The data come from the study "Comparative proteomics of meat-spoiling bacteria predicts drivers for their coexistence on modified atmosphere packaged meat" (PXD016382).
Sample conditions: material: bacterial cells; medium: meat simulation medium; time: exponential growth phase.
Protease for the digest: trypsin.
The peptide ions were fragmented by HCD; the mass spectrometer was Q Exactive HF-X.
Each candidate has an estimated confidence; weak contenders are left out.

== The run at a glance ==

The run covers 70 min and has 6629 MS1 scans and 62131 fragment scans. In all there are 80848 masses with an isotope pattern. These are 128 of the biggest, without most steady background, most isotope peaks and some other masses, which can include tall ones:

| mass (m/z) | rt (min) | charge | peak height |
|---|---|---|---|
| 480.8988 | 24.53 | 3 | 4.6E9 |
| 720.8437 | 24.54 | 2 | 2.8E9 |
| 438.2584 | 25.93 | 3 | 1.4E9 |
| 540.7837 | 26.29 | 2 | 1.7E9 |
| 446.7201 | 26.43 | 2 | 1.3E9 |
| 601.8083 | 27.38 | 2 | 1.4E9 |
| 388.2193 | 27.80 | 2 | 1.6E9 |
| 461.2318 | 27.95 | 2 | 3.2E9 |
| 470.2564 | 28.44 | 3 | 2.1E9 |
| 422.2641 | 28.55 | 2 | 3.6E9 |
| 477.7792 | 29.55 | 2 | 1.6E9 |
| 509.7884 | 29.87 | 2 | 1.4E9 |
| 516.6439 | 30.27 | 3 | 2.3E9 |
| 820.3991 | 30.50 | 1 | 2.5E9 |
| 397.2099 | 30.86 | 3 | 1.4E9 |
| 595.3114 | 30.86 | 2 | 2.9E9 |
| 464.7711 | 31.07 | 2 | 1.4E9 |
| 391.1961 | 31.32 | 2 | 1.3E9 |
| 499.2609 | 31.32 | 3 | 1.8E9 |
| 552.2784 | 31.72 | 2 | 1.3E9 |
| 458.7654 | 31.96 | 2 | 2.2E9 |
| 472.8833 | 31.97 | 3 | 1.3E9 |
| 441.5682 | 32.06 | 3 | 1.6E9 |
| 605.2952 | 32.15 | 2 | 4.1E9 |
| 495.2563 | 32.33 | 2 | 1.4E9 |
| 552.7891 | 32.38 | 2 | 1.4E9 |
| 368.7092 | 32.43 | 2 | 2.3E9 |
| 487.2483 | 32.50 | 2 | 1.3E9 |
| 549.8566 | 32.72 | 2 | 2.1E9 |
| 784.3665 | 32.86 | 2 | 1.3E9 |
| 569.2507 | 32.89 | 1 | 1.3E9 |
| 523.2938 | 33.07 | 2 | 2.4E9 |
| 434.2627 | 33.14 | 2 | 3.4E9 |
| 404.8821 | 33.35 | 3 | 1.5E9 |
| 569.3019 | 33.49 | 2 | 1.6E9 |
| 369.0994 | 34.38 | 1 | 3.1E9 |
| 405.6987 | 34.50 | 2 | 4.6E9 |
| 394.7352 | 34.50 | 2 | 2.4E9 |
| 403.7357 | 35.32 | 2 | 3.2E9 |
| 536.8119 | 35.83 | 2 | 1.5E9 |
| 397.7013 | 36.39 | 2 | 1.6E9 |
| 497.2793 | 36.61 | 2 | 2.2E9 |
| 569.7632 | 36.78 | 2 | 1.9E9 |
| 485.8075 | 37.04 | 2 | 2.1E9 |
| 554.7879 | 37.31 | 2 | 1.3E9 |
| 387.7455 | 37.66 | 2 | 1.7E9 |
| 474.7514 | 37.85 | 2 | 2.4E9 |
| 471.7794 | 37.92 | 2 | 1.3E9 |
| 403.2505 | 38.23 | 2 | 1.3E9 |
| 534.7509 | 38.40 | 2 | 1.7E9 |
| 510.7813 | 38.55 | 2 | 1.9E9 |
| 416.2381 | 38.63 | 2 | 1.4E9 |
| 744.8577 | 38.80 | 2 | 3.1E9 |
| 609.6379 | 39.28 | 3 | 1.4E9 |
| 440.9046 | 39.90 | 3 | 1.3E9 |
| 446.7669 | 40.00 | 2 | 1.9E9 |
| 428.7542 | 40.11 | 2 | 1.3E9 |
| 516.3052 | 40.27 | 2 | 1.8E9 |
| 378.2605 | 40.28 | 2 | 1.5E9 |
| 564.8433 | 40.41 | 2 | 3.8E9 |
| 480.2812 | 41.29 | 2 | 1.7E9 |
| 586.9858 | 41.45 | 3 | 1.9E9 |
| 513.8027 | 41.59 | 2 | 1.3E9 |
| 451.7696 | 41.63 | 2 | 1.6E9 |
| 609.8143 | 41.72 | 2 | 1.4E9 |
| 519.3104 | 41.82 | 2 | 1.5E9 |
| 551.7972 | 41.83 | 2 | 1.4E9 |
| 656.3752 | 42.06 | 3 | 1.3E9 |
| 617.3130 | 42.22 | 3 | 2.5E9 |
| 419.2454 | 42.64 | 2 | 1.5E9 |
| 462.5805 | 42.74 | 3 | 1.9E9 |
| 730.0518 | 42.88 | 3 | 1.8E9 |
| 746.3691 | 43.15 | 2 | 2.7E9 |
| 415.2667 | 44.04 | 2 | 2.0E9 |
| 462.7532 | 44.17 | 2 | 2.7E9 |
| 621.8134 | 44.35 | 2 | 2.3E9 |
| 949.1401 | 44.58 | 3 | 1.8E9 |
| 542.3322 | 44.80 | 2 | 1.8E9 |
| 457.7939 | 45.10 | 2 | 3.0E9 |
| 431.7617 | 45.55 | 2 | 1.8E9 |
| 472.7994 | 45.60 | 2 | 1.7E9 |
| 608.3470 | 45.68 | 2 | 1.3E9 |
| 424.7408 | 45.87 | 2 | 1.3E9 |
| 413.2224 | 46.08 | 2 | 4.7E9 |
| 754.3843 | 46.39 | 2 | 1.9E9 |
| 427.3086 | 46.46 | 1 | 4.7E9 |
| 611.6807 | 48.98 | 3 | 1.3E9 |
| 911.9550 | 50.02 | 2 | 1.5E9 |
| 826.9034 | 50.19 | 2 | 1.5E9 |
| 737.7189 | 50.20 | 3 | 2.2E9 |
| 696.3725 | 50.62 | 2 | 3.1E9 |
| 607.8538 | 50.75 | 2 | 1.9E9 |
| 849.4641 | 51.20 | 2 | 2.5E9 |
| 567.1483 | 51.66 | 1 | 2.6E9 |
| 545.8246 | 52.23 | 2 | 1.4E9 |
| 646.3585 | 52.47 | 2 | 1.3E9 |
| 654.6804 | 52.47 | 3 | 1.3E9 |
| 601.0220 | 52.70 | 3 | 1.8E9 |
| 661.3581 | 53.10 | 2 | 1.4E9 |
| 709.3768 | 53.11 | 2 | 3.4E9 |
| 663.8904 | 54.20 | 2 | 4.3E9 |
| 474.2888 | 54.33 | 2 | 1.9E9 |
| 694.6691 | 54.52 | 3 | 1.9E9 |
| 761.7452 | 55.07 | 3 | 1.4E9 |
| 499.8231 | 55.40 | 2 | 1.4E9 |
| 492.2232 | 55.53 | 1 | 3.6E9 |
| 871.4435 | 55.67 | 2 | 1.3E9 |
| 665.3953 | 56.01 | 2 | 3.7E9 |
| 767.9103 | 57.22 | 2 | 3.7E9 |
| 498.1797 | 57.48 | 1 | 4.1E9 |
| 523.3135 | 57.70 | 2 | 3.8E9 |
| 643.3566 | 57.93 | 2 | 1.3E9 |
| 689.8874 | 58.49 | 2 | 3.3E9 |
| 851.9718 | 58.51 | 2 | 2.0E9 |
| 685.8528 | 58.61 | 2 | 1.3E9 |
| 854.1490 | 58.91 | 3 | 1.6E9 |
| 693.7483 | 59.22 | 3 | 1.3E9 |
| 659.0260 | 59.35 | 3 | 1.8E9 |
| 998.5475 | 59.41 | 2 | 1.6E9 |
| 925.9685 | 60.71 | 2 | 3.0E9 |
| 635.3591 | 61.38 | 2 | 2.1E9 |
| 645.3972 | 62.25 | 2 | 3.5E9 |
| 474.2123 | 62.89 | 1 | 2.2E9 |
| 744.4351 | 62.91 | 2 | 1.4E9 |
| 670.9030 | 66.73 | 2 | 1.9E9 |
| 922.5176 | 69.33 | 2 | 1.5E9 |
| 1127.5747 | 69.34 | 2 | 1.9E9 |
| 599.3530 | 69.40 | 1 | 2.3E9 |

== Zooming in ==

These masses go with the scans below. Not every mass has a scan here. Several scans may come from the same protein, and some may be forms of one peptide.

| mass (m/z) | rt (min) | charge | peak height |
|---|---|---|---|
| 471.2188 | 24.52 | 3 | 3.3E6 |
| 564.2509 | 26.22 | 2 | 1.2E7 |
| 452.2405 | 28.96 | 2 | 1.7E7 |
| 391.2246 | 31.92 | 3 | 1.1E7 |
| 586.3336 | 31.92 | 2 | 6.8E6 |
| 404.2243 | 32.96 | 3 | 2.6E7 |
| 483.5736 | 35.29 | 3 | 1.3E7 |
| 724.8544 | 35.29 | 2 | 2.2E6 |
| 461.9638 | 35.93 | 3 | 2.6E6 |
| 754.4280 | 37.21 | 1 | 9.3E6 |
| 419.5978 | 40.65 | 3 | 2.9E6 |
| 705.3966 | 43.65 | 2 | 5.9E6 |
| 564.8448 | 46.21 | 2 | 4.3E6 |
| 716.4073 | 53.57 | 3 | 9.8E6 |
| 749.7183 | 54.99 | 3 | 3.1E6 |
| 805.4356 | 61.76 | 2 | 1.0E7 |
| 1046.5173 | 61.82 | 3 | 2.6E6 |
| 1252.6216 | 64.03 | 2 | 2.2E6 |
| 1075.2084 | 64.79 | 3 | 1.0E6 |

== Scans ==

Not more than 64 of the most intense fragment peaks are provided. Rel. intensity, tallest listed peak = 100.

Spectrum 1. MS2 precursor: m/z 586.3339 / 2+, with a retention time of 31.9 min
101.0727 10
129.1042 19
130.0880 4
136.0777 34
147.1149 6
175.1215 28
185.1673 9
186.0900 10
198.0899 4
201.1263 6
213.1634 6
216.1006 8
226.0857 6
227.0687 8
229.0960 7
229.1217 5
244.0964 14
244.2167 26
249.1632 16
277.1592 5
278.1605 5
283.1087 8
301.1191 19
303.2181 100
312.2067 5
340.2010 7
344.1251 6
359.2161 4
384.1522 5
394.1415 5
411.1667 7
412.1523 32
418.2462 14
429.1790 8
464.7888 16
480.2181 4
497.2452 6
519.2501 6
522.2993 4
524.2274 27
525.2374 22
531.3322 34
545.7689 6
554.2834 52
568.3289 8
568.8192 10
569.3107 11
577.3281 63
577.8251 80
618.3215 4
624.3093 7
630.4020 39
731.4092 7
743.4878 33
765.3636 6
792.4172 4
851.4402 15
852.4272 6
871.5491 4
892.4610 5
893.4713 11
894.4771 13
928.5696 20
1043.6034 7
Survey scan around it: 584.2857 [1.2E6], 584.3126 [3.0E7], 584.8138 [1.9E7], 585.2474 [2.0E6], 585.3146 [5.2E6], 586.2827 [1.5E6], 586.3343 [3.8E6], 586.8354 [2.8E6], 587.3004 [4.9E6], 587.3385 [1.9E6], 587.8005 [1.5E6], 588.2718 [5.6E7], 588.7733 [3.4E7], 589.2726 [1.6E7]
Assignment: QDGQLVLDKR (confidence 99%)
Source protein: phosphomevalonate kinase (RAK27_09905, A0AAW9K455)
Assignments: 175.12 -> y1 +R; 303.22 -> y2 +K; 418.25 -> y3 +D; 531.33 -> y4 +L; 630.40 -> y5 +V; 743.49 -> y6 +L; 871.55 -> y7 +Q; 928.57 -> y8 +G; 464.79 -> y8²⁺; 1043.60 -> y9 +D; 522.30 -> y9²⁺; 244.10 -> b2 +QD; 301.12 -> b3 +G; 429.18 -> b4 +Q; 226.09 -> b2-H2O; 227.07 -> b2-NH3; 283.11 -> b3-H2O; 411.17 -> b4-H2O; 412.15 -> b4-NH3; 525.24 -> b5-NH3; 624.31 -> b6-NH3; 851.44 -> b8-H2O; 852.43 -> b8-NH3; 101.07 -> a1; 216.10 -> a2; 577.33 -> p-H2O²⁺; 577.83 -> p-NH3²⁺; 185.17 -> internal LV-CO; 186.09 -> internal GQ; 201.13 -> internal LD-CO; 213.16 -> internal LV; 229.12 -> internal LD

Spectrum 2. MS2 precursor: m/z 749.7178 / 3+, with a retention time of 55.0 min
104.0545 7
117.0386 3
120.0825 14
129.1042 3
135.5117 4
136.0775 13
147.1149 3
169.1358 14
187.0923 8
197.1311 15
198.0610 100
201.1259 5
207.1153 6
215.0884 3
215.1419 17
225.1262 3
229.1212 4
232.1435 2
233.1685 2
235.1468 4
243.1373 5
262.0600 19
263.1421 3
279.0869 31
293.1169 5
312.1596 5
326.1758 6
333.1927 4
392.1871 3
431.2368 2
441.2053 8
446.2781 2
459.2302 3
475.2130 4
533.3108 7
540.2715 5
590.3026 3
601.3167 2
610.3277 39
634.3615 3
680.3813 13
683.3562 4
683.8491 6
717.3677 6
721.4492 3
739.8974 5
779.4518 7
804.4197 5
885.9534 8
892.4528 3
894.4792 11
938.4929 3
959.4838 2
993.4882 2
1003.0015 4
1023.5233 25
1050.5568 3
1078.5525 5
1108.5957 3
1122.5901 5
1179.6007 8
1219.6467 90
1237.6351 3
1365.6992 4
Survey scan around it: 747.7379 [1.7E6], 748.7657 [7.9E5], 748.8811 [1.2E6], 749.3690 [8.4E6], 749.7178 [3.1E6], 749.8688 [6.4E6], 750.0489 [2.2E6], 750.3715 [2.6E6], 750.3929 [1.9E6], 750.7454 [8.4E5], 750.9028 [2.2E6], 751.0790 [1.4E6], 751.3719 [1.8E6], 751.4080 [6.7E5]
Assignment: ELSFYELSVTSELDNSTGKK (confidence 99%)
Source protein: phosphomevalonate kinase (RAK27_09905, A0AAW9K455)
Assignments: 147.11 -> y1 +K; 634.36 -> y6; 1078.55 -> y10; 1179.60 -> y11 +T; 590.30 -> y11²⁺; 1365.70 -> y13 +SV; 683.36 -> y13²⁺; 739.90 -> y14²⁺ +L; 804.42 -> y15²⁺ +E; 885.95 -> y16²⁺ +Y; 959.48 -> y17²⁺ +F; 1003.00 -> y18²⁺ +S; 243.14 -> b2 +EL; 129.10 -> y1-H2O; 225.13 -> b2-H2O; 312.16 -> b3-H2O; 459.23 -> b4-H2O; 215.14 -> a2; 120.08 -> imm F; 136.08 -> imm Y

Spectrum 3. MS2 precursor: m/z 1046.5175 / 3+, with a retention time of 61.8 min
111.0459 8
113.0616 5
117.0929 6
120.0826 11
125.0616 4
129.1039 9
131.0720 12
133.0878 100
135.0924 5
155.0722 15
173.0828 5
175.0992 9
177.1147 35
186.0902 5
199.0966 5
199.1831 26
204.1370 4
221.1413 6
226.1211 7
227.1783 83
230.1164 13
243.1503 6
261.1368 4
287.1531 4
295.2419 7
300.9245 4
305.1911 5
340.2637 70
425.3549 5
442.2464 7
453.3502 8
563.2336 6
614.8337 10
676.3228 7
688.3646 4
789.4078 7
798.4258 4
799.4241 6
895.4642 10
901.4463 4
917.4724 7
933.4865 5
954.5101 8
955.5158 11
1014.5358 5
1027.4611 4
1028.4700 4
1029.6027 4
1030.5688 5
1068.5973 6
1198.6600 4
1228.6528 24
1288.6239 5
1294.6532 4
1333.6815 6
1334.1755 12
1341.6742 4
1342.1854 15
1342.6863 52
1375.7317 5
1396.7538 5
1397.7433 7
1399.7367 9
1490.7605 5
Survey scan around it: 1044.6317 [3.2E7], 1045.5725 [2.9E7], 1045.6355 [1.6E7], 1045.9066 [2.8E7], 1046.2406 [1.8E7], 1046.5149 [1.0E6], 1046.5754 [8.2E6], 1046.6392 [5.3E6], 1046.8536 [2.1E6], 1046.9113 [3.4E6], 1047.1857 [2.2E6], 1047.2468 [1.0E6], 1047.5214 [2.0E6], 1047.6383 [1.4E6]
Assignment: NKPIDFDALM(+15.99)DSVNADFPTIQILDEDGK (confidence 90%)
Source protein: Pyruvate dehydrogenase E1 component subunit alpha (pdhA, A0AAW9K911)
Assignments: 204.14 -> y2 +GK; 563.23 -> y5 +DED; 676.32 -> y6 +L; 789.41 -> y7 +I; 917.47 -> y8 +Q; 1030.57 -> y9 +I; 1228.65 -> y11 +PT; 614.83 -> y11²⁺; 1375.73 -> y12 +F; 688.36 -> y12²⁺; 1490.76 -> y13 +D; 243.15 -> b2 +NK; 901.45 -> b8; 1014.54 -> b9 +L; 129.10 -> y1-H2O; 226.12 -> b2-NH3; 120.08 -> imm F

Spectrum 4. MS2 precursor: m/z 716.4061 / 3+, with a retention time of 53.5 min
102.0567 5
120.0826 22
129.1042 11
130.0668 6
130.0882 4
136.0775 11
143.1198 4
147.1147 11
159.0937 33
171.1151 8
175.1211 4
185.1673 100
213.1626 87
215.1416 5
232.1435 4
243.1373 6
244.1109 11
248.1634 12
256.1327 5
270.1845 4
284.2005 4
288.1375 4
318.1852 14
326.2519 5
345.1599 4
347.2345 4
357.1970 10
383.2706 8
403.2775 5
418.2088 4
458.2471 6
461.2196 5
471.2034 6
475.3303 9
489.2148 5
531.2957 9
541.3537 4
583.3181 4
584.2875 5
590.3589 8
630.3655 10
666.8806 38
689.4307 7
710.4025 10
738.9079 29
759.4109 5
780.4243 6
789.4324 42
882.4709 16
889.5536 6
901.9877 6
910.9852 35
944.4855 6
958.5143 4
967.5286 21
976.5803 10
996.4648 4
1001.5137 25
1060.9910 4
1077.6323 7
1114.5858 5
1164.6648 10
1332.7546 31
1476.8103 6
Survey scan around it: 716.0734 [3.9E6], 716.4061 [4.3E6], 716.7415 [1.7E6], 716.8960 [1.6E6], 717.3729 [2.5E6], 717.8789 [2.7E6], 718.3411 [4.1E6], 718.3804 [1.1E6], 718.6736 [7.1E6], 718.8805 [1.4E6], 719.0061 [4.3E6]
Assignment: LVIGWTGSPASTSSLVDKVTK picked at isotope +1 (confidence 99%)
Source protein: phosphomevalonate kinase (RAK27_09905, A0AAW9K455)
Assignments: 147.11 -> y1 +K; 248.16 -> y2 +T; 347.23 -> y3 +V; 475.33 -> y4 +K; 590.36 -> y5 +D; 689.43 -> y6 +V; 889.55 -> y8 +SL; 976.58 -> y9 +S; 1077.63 -> y10 +T; 1164.66 -> y11 +S; 1332.75 -> y13 +PA; 666.88 -> y13²⁺; 710.40 -> y14²⁺ +S; 1476.81 -> y15 +G; 738.91 -> y15²⁺; 789.43 -> y16²⁺ +T; 882.47 -> y17²⁺ +W; 910.99 -> y18²⁺ +G; 967.53 -> y19²⁺ +I; 213.16 -> b2 +LV; 326.25 -> b3 +I; 383.27 -> b4 +G; 129.10 -> y1-H2O; 130.09 -> y1-NH3; 780.42 -> y16-H2O²⁺; 901.99 -> y18-H2O²⁺; 958.51 -> y19-H2O²⁺; 185.17 -> a2; 143.12 -> internal IG-CO; 171.12 -> internal IG; 244.11 -> internal GW; 256.13 -> internal SPA; 270.18 -> internal VIG; 288.14 -> internal WT; 345.16 -> internal GWT; 357.20 -> internal IGW; 458.25 -> internal IGWT; 159.09 -> imm W

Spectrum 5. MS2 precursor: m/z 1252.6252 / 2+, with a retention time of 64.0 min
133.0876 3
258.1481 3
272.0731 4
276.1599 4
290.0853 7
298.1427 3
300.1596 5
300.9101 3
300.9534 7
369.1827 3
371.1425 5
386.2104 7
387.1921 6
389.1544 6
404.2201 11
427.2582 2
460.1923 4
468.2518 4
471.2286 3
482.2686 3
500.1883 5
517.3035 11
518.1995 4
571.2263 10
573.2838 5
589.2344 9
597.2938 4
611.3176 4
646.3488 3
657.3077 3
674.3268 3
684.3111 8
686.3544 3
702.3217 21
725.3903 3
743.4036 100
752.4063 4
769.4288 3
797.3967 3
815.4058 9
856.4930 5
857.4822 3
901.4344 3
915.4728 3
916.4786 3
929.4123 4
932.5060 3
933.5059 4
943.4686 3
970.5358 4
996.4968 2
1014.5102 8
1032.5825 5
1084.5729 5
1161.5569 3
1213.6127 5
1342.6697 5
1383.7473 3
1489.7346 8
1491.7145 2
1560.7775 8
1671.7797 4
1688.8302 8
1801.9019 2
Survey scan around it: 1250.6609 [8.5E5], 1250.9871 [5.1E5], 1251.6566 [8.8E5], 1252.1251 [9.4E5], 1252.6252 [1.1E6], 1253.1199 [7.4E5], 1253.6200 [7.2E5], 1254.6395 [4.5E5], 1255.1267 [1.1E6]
Assignment: EC(+57.02)VEALIQAFEENDIPEIQEK (confidence 90%)
Source protein: phosphomevalonate kinase (RAK27_09905, A0AAW9K455)
Assignments: 276.16 -> y2 +EK; 404.22 -> y3 +Q; 517.30 -> y4 +I; 646.35 -> y5 +E; 743.40 -> y6 +P; 856.49 -> y7 +I; 290.09 -> b2 +EC(+57.02); 389.15 -> b3 +V; 518.20 -> b4 +E; 589.23 -> b5 +A; 702.32 -> b6 +L; 815.41 -> b7 +I; 943.47 -> b8 +Q; 1014.51 -> b9 +A; 258.15 -> y2-H2O; 386.21 -> y3-H2O; 387.19 -> y3-NH3; 725.39 -> y6-H2O; 272.07 -> b2-H2O; 371.14 -> b3-H2O; 500.19 -> b4-H2O; 571.23 -> b5-H2O; 684.31 -> b6-H2O; 797.40 -> b7-H2O; 996.50 -> b9-H2O; 674.33 -> a6; 915.47 -> a8; 300.16 -> internal VEA; 427.26 -> internal EALI; 460.19 -> internal C(+57.02)VEA; 468.25 -> internal PEIQ; 597.29 -> internal PEIQE; 916.48 -> a8+i

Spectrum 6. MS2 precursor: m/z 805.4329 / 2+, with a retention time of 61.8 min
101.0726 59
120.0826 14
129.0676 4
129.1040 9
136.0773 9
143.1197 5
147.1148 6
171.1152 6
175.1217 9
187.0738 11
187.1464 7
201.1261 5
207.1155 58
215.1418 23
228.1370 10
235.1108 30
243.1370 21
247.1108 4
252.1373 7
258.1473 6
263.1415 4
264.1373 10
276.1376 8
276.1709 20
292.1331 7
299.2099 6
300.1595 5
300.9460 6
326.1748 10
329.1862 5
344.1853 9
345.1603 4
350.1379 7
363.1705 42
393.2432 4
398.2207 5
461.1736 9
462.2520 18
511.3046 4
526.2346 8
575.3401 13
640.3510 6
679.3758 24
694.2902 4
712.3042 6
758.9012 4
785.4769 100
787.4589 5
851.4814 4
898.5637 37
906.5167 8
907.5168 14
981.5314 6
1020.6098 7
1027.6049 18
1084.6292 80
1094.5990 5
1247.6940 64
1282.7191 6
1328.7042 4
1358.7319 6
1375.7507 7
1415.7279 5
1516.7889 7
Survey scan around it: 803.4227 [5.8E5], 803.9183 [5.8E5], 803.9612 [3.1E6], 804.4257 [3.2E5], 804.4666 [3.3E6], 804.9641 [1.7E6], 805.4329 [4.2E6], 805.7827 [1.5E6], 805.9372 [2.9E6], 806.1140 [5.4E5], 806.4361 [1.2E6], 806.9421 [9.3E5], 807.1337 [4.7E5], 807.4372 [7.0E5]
Assignment: SFQYGELPILWTR (confidence 99%)
Source protein: phosphomevalonate kinase (RAK27_09905, A0AAW9K455)
Assignments: 175.12 -> y1 +R; 276.17 -> y2 +T; 462.25 -> y3 +W; 575.34 -> y4 +L; 785.48 -> y6 +PI; 393.24 -> y6²⁺; 898.56 -> y7 +L; 1027.60 -> y8 +E; 1084.63 -> y9 +G; 1247.69 -> y10 +Y; 1375.75 -> y11 +Q; 235.11 -> b2 +SF; 363.17 -> b3 +Q; 526.23 -> b4 +Y; 712.30 -> b6 +GE; 1358.73 -> y11-NH3; 679.38 -> y11-H2O²⁺; 345.16 -> b3-H2O; 694.29 -> b6-H2O; 207.12 -> a2; 187.07 -> internal GE; 264.14 -> internal QY-CO; 276.14 -> internal FQ; 292.13 -> internal QY; 300.16 -> internal GEL; 350.14 -> internal YGE; 101.07 -> imm Q; 120.08 -> imm F; 136.08 -> imm Y
Looks chimeric with: LETLGSLAITSSFINNIEINHK (3+), giving 147.11 -> y1; 243.14 -> b2; 344.19 -> b3; 398.22 -> y3; 511.30 -> y4; 640.35 -> y5; 1328.70 -> y11; 1516.79 -> y13

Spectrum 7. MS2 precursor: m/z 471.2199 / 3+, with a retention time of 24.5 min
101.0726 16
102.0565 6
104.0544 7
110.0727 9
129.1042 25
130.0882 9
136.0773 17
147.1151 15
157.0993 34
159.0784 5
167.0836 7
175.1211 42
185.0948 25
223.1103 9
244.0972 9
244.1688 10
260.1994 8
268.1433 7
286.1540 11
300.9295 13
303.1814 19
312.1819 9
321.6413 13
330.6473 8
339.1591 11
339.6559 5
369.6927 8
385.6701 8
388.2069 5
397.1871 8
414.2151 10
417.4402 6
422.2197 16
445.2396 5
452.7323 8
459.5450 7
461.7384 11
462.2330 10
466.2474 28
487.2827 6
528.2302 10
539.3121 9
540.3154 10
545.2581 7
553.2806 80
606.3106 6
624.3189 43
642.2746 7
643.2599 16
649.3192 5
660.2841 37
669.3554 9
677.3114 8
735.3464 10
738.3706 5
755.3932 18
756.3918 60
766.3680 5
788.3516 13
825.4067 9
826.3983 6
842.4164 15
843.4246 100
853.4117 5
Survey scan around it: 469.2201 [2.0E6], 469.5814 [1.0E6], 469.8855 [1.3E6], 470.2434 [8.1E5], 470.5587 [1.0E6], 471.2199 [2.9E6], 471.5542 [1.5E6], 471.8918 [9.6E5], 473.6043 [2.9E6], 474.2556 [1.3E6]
Assignment: QREMDQASYQR (confidence 90%)
Source protein: phosphomevalonate kinase (RAK27_09905, A0AAW9K455)
Assignments: 175.12 -> y1 +R; 303.18 -> y2 +Q; 466.25 -> y3 +Y; 553.28 -> y4 +S; 624.32 -> y5 +A; 414.22 -> b3 +QRE; 545.26 -> b4 +M; 660.28 -> b5 +D; 330.65 -> b5²⁺; 788.35 -> b6 +Q; 286.15 -> y2-NH3; 606.31 -> y5-H2O; 735.35 -> y6-NH3; 268.14 -> b2-NH3; 397.19 -> b3-NH3; 528.23 -> b4-NH3; 642.27 -> b5-H2O; 643.26 -> b5-NH3; 321.64 -> b5-H2O²⁺; 385.67 -> b6-H2O²⁺; 101.07 -> a1; 159.08 -> internal AS; 244.10 -> internal DQ; 102.06 -> imm E; 104.05 -> imm M; 136.08 -> imm Y

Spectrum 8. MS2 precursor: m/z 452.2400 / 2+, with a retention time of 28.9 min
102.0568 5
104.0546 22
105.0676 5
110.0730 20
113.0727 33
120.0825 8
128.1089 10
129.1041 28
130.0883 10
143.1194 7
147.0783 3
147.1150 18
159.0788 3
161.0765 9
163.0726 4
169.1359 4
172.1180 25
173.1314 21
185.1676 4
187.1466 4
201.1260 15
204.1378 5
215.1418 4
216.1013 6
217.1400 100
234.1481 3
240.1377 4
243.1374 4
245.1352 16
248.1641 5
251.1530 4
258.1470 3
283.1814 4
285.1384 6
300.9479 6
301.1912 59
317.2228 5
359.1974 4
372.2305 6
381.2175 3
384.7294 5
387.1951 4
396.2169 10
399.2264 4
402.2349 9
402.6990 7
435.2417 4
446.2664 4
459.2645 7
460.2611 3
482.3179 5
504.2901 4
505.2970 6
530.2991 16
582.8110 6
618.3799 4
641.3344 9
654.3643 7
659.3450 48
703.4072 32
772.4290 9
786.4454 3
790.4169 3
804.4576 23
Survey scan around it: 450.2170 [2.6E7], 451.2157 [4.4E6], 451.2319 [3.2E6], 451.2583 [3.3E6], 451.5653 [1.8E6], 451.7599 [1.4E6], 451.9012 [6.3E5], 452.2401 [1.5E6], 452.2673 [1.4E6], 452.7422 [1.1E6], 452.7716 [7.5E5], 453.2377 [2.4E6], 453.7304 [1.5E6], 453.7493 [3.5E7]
Assignment: MIEASAPGK (confidence 99%)
Source protein: phosphomevalonate kinase (RAK27_09905, A0AAW9K455)
Assignments: 147.12 -> y1 +K; 204.14 -> y2 +G; 301.19 -> y3 +P; 372.23 -> y4 +A; 459.26 -> y5 +S; 530.30 -> y6 +A; 659.35 -> y7 +E; 772.43 -> y8 +I; 245.14 -> b2 +MI; 129.10 -> y1-H2O; 130.09 -> y1-NH3; 283.18 -> y3-H2O; 641.33 -> y7-H2O; 217.14 -> a2; 159.08 -> internal AS; 215.14 -> internal IE-CO; 243.14 -> internal IE; 102.06 -> imm E; 104.05 -> imm M
Looks chimeric with: VTGTVEVAK (2+), giving 201.13 -> b2; 258.15 -> b3; 317.22 -> y3; 359.20 -> b4; 446.27 -> y4; 703.41 -> y7; 804.46 -> y8

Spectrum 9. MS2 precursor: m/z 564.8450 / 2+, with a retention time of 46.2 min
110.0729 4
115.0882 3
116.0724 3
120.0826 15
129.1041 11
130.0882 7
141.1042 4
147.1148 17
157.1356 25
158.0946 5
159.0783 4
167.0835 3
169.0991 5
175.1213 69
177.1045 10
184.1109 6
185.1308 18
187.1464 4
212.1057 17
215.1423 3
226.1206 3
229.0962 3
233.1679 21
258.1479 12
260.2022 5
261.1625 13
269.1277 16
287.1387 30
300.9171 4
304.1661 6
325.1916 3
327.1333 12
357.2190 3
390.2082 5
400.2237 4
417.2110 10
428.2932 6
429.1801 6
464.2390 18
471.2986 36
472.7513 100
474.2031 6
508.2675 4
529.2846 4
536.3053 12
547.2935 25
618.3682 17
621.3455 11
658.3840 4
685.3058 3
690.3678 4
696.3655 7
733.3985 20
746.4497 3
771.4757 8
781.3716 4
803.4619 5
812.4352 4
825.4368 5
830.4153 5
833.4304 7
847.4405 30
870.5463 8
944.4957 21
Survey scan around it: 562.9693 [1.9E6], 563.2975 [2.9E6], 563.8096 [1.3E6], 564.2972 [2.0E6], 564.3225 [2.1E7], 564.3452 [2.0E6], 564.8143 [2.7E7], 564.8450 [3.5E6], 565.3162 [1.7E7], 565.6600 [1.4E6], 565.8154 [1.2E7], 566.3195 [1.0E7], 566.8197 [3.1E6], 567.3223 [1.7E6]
Assignment: TGVVIETPALK picked at isotope +1 (confidence 90%)
Source protein: phosphomevalonate kinase (RAK27_09905, A0AAW9K455)
Assignments: 147.11 -> y1 +K; 260.20 -> y2 +L; 428.29 -> y4 +PA; 658.38 -> y6 +ET; 771.48 -> y7 +I; 870.55 -> y8 +V; 159.08 -> b2 +TG; 258.15 -> b3 +V; 357.22 -> b4 +V; 129.10 -> y1-H2O; 130.09 -> y1-NH3

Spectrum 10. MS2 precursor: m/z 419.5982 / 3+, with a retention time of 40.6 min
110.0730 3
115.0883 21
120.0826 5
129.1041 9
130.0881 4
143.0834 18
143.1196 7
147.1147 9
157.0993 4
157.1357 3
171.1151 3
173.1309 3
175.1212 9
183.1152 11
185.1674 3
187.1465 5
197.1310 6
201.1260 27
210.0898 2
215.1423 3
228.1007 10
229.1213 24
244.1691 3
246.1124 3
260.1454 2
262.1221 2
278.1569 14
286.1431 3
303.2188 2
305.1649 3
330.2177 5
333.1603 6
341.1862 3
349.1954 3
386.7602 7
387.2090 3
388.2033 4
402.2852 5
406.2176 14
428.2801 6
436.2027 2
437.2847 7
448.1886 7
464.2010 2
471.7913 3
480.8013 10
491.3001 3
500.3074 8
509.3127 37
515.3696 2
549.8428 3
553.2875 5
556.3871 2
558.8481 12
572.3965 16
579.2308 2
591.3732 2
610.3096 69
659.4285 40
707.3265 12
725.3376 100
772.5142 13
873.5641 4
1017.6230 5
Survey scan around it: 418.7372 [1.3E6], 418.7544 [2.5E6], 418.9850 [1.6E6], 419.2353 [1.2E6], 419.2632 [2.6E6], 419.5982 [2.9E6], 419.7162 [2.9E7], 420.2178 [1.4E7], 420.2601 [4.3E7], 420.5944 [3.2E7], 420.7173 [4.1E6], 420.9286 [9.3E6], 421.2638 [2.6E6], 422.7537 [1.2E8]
Assignment: unknown

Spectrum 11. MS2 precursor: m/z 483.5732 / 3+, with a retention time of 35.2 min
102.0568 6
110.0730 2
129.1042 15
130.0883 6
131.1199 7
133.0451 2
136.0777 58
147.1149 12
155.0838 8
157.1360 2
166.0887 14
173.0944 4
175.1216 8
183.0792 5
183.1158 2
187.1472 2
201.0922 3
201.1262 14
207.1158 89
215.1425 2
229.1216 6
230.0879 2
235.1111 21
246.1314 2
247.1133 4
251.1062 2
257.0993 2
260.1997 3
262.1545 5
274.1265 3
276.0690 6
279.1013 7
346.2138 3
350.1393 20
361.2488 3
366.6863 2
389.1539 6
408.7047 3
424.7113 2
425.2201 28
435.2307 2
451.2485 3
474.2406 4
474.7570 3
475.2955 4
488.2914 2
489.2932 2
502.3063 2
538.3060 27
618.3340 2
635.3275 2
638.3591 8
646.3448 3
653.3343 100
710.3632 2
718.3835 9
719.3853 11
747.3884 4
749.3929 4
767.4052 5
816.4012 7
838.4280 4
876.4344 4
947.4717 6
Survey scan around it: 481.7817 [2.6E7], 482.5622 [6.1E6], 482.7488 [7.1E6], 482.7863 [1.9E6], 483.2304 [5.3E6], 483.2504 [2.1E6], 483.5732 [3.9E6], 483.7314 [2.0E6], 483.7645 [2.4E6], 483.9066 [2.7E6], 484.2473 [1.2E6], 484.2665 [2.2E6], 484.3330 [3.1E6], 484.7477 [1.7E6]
Assignment: LC(+57.02)DLAETYHGAAK (confidence 99%)
Source protein: phosphomevalonate kinase (RAK27_09905, A0AAW9K455)
Assignments: 147.11 -> y1 +K; 346.21 -> y4 +GAA; 646.34 -> y6 +YH; 747.39 -> y7 +T; 876.43 -> y8 +E; 947.47 -> y9 +A; 474.24 -> y9²⁺; 274.13 -> b2 +LC(+57.02); 389.15 -> b3 +D; 129.10 -> y1-H2O; 130.09 -> y1-NH3; 201.13 -> y2-NH3; 246.13 -> a2; 102.06 -> imm E; 110.07 -> imm H; 133.05 -> imm C(cam); 136.08 -> imm Y

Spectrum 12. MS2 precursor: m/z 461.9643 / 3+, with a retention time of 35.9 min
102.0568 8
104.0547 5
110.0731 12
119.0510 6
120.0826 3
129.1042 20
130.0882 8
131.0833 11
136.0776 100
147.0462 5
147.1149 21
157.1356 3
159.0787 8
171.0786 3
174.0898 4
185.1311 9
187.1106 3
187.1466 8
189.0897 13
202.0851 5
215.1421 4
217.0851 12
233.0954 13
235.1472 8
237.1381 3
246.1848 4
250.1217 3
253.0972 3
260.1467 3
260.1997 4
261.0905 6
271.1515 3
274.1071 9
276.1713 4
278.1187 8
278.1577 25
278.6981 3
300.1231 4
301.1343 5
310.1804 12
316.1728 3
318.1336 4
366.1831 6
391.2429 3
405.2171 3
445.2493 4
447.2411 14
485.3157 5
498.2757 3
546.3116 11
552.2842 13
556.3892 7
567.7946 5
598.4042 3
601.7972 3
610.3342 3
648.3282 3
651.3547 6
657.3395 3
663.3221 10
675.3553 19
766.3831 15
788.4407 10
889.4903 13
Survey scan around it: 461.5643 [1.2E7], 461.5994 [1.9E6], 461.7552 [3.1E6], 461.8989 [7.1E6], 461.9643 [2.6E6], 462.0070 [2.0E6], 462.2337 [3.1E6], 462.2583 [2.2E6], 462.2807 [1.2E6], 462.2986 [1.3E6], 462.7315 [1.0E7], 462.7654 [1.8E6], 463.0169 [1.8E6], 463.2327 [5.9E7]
Assignment: KTGVVIETPALKK (confidence 50%); else something unlisted (confidence 50%)
Source protein: phosphomevalonate kinase (RAK27_09905, A0AAW9K455), if the peptide is right
Assignments: 147.11 -> y1 +K; 556.39 -> y5; 278.70 -> y5²⁺; 485.32 -> b5; 598.40 -> b6 +I; 129.10 -> y1-H2O; 130.09 -> y1-NH3; 102.06 -> imm E
Looks chimeric with: YNSETLEVHYK (3+), giving 278.12 -> b2; 310.18 -> y2; 447.24 -> y3; 546.31 -> y4; 675.36 -> y5; 788.44 -> y6; 889.49 -> y7

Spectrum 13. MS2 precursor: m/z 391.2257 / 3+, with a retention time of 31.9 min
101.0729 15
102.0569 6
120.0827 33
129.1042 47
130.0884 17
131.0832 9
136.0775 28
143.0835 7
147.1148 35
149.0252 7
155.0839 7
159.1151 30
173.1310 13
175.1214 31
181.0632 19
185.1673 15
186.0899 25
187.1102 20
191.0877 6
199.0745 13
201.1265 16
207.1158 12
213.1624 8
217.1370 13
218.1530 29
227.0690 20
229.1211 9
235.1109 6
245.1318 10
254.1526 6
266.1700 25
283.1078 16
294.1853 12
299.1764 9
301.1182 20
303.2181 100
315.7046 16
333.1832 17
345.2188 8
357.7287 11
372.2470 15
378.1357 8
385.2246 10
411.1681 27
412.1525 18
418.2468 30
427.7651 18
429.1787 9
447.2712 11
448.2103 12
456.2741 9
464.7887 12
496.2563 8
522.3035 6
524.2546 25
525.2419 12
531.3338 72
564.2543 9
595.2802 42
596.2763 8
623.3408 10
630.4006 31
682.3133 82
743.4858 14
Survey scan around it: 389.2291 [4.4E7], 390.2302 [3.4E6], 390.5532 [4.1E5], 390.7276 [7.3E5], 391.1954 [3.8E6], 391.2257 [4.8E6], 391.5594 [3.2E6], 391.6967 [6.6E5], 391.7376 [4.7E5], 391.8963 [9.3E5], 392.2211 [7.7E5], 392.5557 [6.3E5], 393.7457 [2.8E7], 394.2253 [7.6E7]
The same neutral mass as scan 1, at another charge and at about the same time. The peaks in common include scan 1's y1, y2, y3, y4, y5, y6, y8²⁺ and y9²⁺.
Assignment: QDGQLVLDKR (confidence 99%)
Source protein: phosphomevalonate kinase (RAK27_09905, A0AAW9K455)
Assignments: 175.12 -> y1 +R; 303.22 -> y2 +K; 418.25 -> y3 +D; 531.33 -> y4 +L; 266.17 -> y4²⁺; 630.40 -> y5 +V; 315.70 -> y5²⁺; 743.49 -> y6 +L; 372.25 -> y6²⁺; 464.79 -> y8²⁺ +GQ; 522.30 -> y9²⁺ +D; 301.12 -> b3 +QDG; 429.18 -> b4 +Q; 427.77 -> y7-NH3²⁺; 456.27 -> y8-NH3²⁺; 227.07 -> b2-NH3; 283.11 -> b3-H2O; 411.17 -> b4-H2O; 412.15 -> b4-NH3; 524.25 -> b5-H2O; 525.24 -> b5-NH3; 101.07 -> a1; 385.22 -> p-H2O³⁺; 185.17 -> internal LV-CO; 186.09 -> internal GQ; 201.13 -> internal LD-CO; 213.16 -> internal LV; 229.12 -> internal LD; 299.18 -> internal GQL

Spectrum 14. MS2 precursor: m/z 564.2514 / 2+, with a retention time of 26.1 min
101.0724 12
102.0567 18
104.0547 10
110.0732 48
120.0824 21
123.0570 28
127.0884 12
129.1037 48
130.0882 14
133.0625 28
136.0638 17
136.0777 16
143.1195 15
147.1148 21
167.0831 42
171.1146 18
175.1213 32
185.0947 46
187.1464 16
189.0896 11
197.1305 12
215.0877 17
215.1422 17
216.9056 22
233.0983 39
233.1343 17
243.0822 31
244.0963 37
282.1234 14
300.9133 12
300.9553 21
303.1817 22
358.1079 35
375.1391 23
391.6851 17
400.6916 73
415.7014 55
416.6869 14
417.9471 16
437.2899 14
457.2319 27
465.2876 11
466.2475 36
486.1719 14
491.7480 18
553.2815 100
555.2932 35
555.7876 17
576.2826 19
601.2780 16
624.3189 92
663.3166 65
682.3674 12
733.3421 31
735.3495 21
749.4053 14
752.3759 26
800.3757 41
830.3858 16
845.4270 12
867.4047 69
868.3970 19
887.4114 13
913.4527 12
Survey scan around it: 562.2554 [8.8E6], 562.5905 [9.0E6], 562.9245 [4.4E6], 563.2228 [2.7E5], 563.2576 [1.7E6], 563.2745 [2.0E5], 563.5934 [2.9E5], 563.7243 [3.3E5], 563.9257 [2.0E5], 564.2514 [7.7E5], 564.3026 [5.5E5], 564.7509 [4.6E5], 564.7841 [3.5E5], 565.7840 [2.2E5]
Relative to scan 7, the neutral mass is about 284.15 Da lighter. The peaks in common include that scan's y1, y2, y3, y4 and y5.
Assignment: EMDQASYQR (confidence 99%)
Source protein: phosphomevalonate kinase (RAK27_09905, A0AAW9K455)
Assignments: 175.12 -> y1 +R; 303.18 -> y2 +Q; 466.25 -> y3 +Y; 553.28 -> y4 +S; 624.32 -> y5 +A; 752.38 -> y6 +Q; 867.40 -> y7 +D; 735.35 -> y6-NH3; 243.08 -> b2-H2O; 358.11 -> b3-H2O; 486.17 -> b4-H2O; 102.06 -> a1; 233.10 -> a2; 375.14 -> internal MDQ; 101.07 -> imm Q; 104.05 -> imm M; 136.08 -> imm Y

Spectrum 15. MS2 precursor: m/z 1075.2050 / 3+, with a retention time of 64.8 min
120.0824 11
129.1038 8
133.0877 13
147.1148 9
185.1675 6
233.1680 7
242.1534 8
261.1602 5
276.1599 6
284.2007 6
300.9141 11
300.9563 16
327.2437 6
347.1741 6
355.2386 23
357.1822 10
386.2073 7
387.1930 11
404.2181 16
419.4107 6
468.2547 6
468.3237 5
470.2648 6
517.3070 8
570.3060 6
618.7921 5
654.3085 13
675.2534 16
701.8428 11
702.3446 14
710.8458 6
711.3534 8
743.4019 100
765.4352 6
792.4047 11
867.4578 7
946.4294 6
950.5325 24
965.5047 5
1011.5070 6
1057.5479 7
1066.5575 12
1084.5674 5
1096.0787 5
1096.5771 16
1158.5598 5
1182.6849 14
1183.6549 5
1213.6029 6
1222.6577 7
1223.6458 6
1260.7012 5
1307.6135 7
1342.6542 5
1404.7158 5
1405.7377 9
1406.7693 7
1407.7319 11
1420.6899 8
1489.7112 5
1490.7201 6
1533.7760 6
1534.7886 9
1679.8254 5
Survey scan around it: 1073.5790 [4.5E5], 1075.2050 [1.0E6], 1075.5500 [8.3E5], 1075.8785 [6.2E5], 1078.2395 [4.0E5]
Assignment: FLQDSKEC(+57.02)VEALIQAFEENDIPEIQEK picked at isotope +1 (confidence 90%)
Source protein: phosphomevalonate kinase (RAK27_09905, A0AAW9K455)
Assignments: 147.11 -> y1 +K; 276.16 -> y2 +E; 404.22 -> y3 +Q; 517.31 -> y4 +I; 743.40 -> y6 +PE; 1490.72 -> y12; 261.16 -> b2 +FL; 618.79 -> b10²⁺; 1307.61 -> b11 +A; 654.31 -> b11²⁺; 1420.69 -> b12 +L; 710.85 -> b12²⁺; 1533.78 -> b13 +I; 129.10 -> y1-H2O; 386.21 -> y3-H2O; 387.19 -> y3-NH3; 702.34 -> b6-NH3; 701.84 -> b12-H2O²⁺; 233.17 -> a2; 242.15 -> internal LQ; 347.17 -> internal QAF; 355.24 -> internal LIQ; 357.18 -> internal LQD; 468.25 -> internal PEIQ; 120.08 -> imm F; 711.35 -> b12²⁺+i; 1534.79 -> b13+i

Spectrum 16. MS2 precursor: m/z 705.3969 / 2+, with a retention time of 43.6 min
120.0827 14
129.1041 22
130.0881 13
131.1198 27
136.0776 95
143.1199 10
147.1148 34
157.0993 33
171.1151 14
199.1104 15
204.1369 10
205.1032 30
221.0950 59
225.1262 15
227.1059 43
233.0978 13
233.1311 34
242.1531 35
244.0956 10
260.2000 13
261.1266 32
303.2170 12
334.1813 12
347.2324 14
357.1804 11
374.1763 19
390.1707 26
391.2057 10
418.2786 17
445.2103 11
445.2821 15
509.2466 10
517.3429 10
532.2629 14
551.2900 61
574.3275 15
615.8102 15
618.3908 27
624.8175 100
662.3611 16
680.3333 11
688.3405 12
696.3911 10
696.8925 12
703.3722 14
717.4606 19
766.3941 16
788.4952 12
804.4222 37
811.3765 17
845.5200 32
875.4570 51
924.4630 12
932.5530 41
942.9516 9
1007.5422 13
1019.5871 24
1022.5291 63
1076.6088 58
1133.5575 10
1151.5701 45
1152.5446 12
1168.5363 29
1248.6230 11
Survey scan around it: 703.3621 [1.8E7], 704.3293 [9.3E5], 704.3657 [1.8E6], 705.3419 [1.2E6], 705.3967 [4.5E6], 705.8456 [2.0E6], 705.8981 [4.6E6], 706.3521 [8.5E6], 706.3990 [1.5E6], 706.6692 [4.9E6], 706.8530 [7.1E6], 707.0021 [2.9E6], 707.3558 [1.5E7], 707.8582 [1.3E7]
Assignment: YGLGSSGAVTVATVK (confidence 99%)
Source protein: phosphomevalonate kinase (RAK27_09905, A0AAW9K455)
Assignments: 147.11 -> y1 +K; 347.23 -> y3 +TV; 517.34 -> y5 +VA; 618.39 -> y6 +T; 717.46 -> y7 +V; 788.50 -> y8 +A; 845.52 -> y9 +G; 932.55 -> y10 +S; 1019.59 -> y11 +S; 1076.61 -> y12 +G; 221.10 -> b2 +YG; 334.18 -> b3 +L; 391.21 -> b4 +G; 129.10 -> y1-H2O; 130.09 -> y1-NH3; 696.39 -> p-H2O²⁺; 136.08 -> imm Y; 696.89 -> p-H2O²⁺+i
Looks chimeric with: YPEFATEEGQLK (2+), giving 260.20 -> y2; 261.13 -> b2; 390.17 -> b3; 445.28 -> y4; 574.33 -> y5; 703.37 -> y6; 804.42 -> y7; 875.46 -> y8; 1022.53 -> y9; 1151.57 -> y10; 1248.62 -> y11

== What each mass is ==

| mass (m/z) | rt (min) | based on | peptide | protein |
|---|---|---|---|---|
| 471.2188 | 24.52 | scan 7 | QREMDQASYQR | phosphomevalonate kinase (A0AAW9K455) |
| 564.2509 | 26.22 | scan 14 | EMDQASYQR | phosphomevalonate kinase (A0AAW9K455) |
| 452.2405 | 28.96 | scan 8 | MIEASAPGK | phosphomevalonate kinase (A0AAW9K455) |
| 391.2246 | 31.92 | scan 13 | QDGQLVLDKR | phosphomevalonate kinase (A0AAW9K455) |
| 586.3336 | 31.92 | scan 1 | QDGQLVLDKR | phosphomevalonate kinase (A0AAW9K455) |
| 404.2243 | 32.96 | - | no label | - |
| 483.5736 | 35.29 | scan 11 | LC(+57.02)DLAETYHGAAK | phosphomevalonate kinase (A0AAW9K455) |
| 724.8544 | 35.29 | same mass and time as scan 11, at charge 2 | LC(+57.02)DLAETYHGAAK | phosphomevalonate kinase (A0AAW9K455) |
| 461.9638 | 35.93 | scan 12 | KTGVVIETPALKK (uncertain) | phosphomevalonate kinase (A0AAW9K455), if the peptide is right |
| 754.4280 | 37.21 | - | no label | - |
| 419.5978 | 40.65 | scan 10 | no label | - |
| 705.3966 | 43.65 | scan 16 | YGLGSSGAVTVATVK | phosphomevalonate kinase (A0AAW9K455) |
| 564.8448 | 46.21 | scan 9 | TGVVIETPALK picked at isotope +1 | phosphomevalonate kinase (A0AAW9K455) |
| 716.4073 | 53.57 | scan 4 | LVIGWTGSPASTSSLVDKVTK picked at isotope +1 | phosphomevalonate kinase (A0AAW9K455) |
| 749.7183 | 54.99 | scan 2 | ELSFYELSVTSELDNSTGKK | phosphomevalonate kinase (A0AAW9K455) |
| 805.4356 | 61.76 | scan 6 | SFQYGELPILWTR | phosphomevalonate kinase (A0AAW9K455) |
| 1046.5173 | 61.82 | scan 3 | NKPIDFDALM(+15.99)DSVNADFPTIQILDEDGK | pdhA |
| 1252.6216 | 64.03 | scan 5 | EC(+57.02)VEALIQAFEENDIPEIQEK | phosphomevalonate kinase (A0AAW9K455) |
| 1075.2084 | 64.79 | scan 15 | FLQDSKEC(+57.02)VEALIQAFEENDIPEIQEK picked at isotope +1 | phosphomevalonate kinase (A0AAW9K455) |

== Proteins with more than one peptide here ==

- Scans 1, 2, 4, 5, 6, 7, 8, 9, 11, 13, 14, 15 and 16: 12 peptides of phosphomevalonate kinase (RAK27_09905, A0AAW9K455). These scans cover residues 1-9, 49-71, 95-129, 216-274, 289-299 and 301-313 of its 362 residues. Scan 12 may belong here too.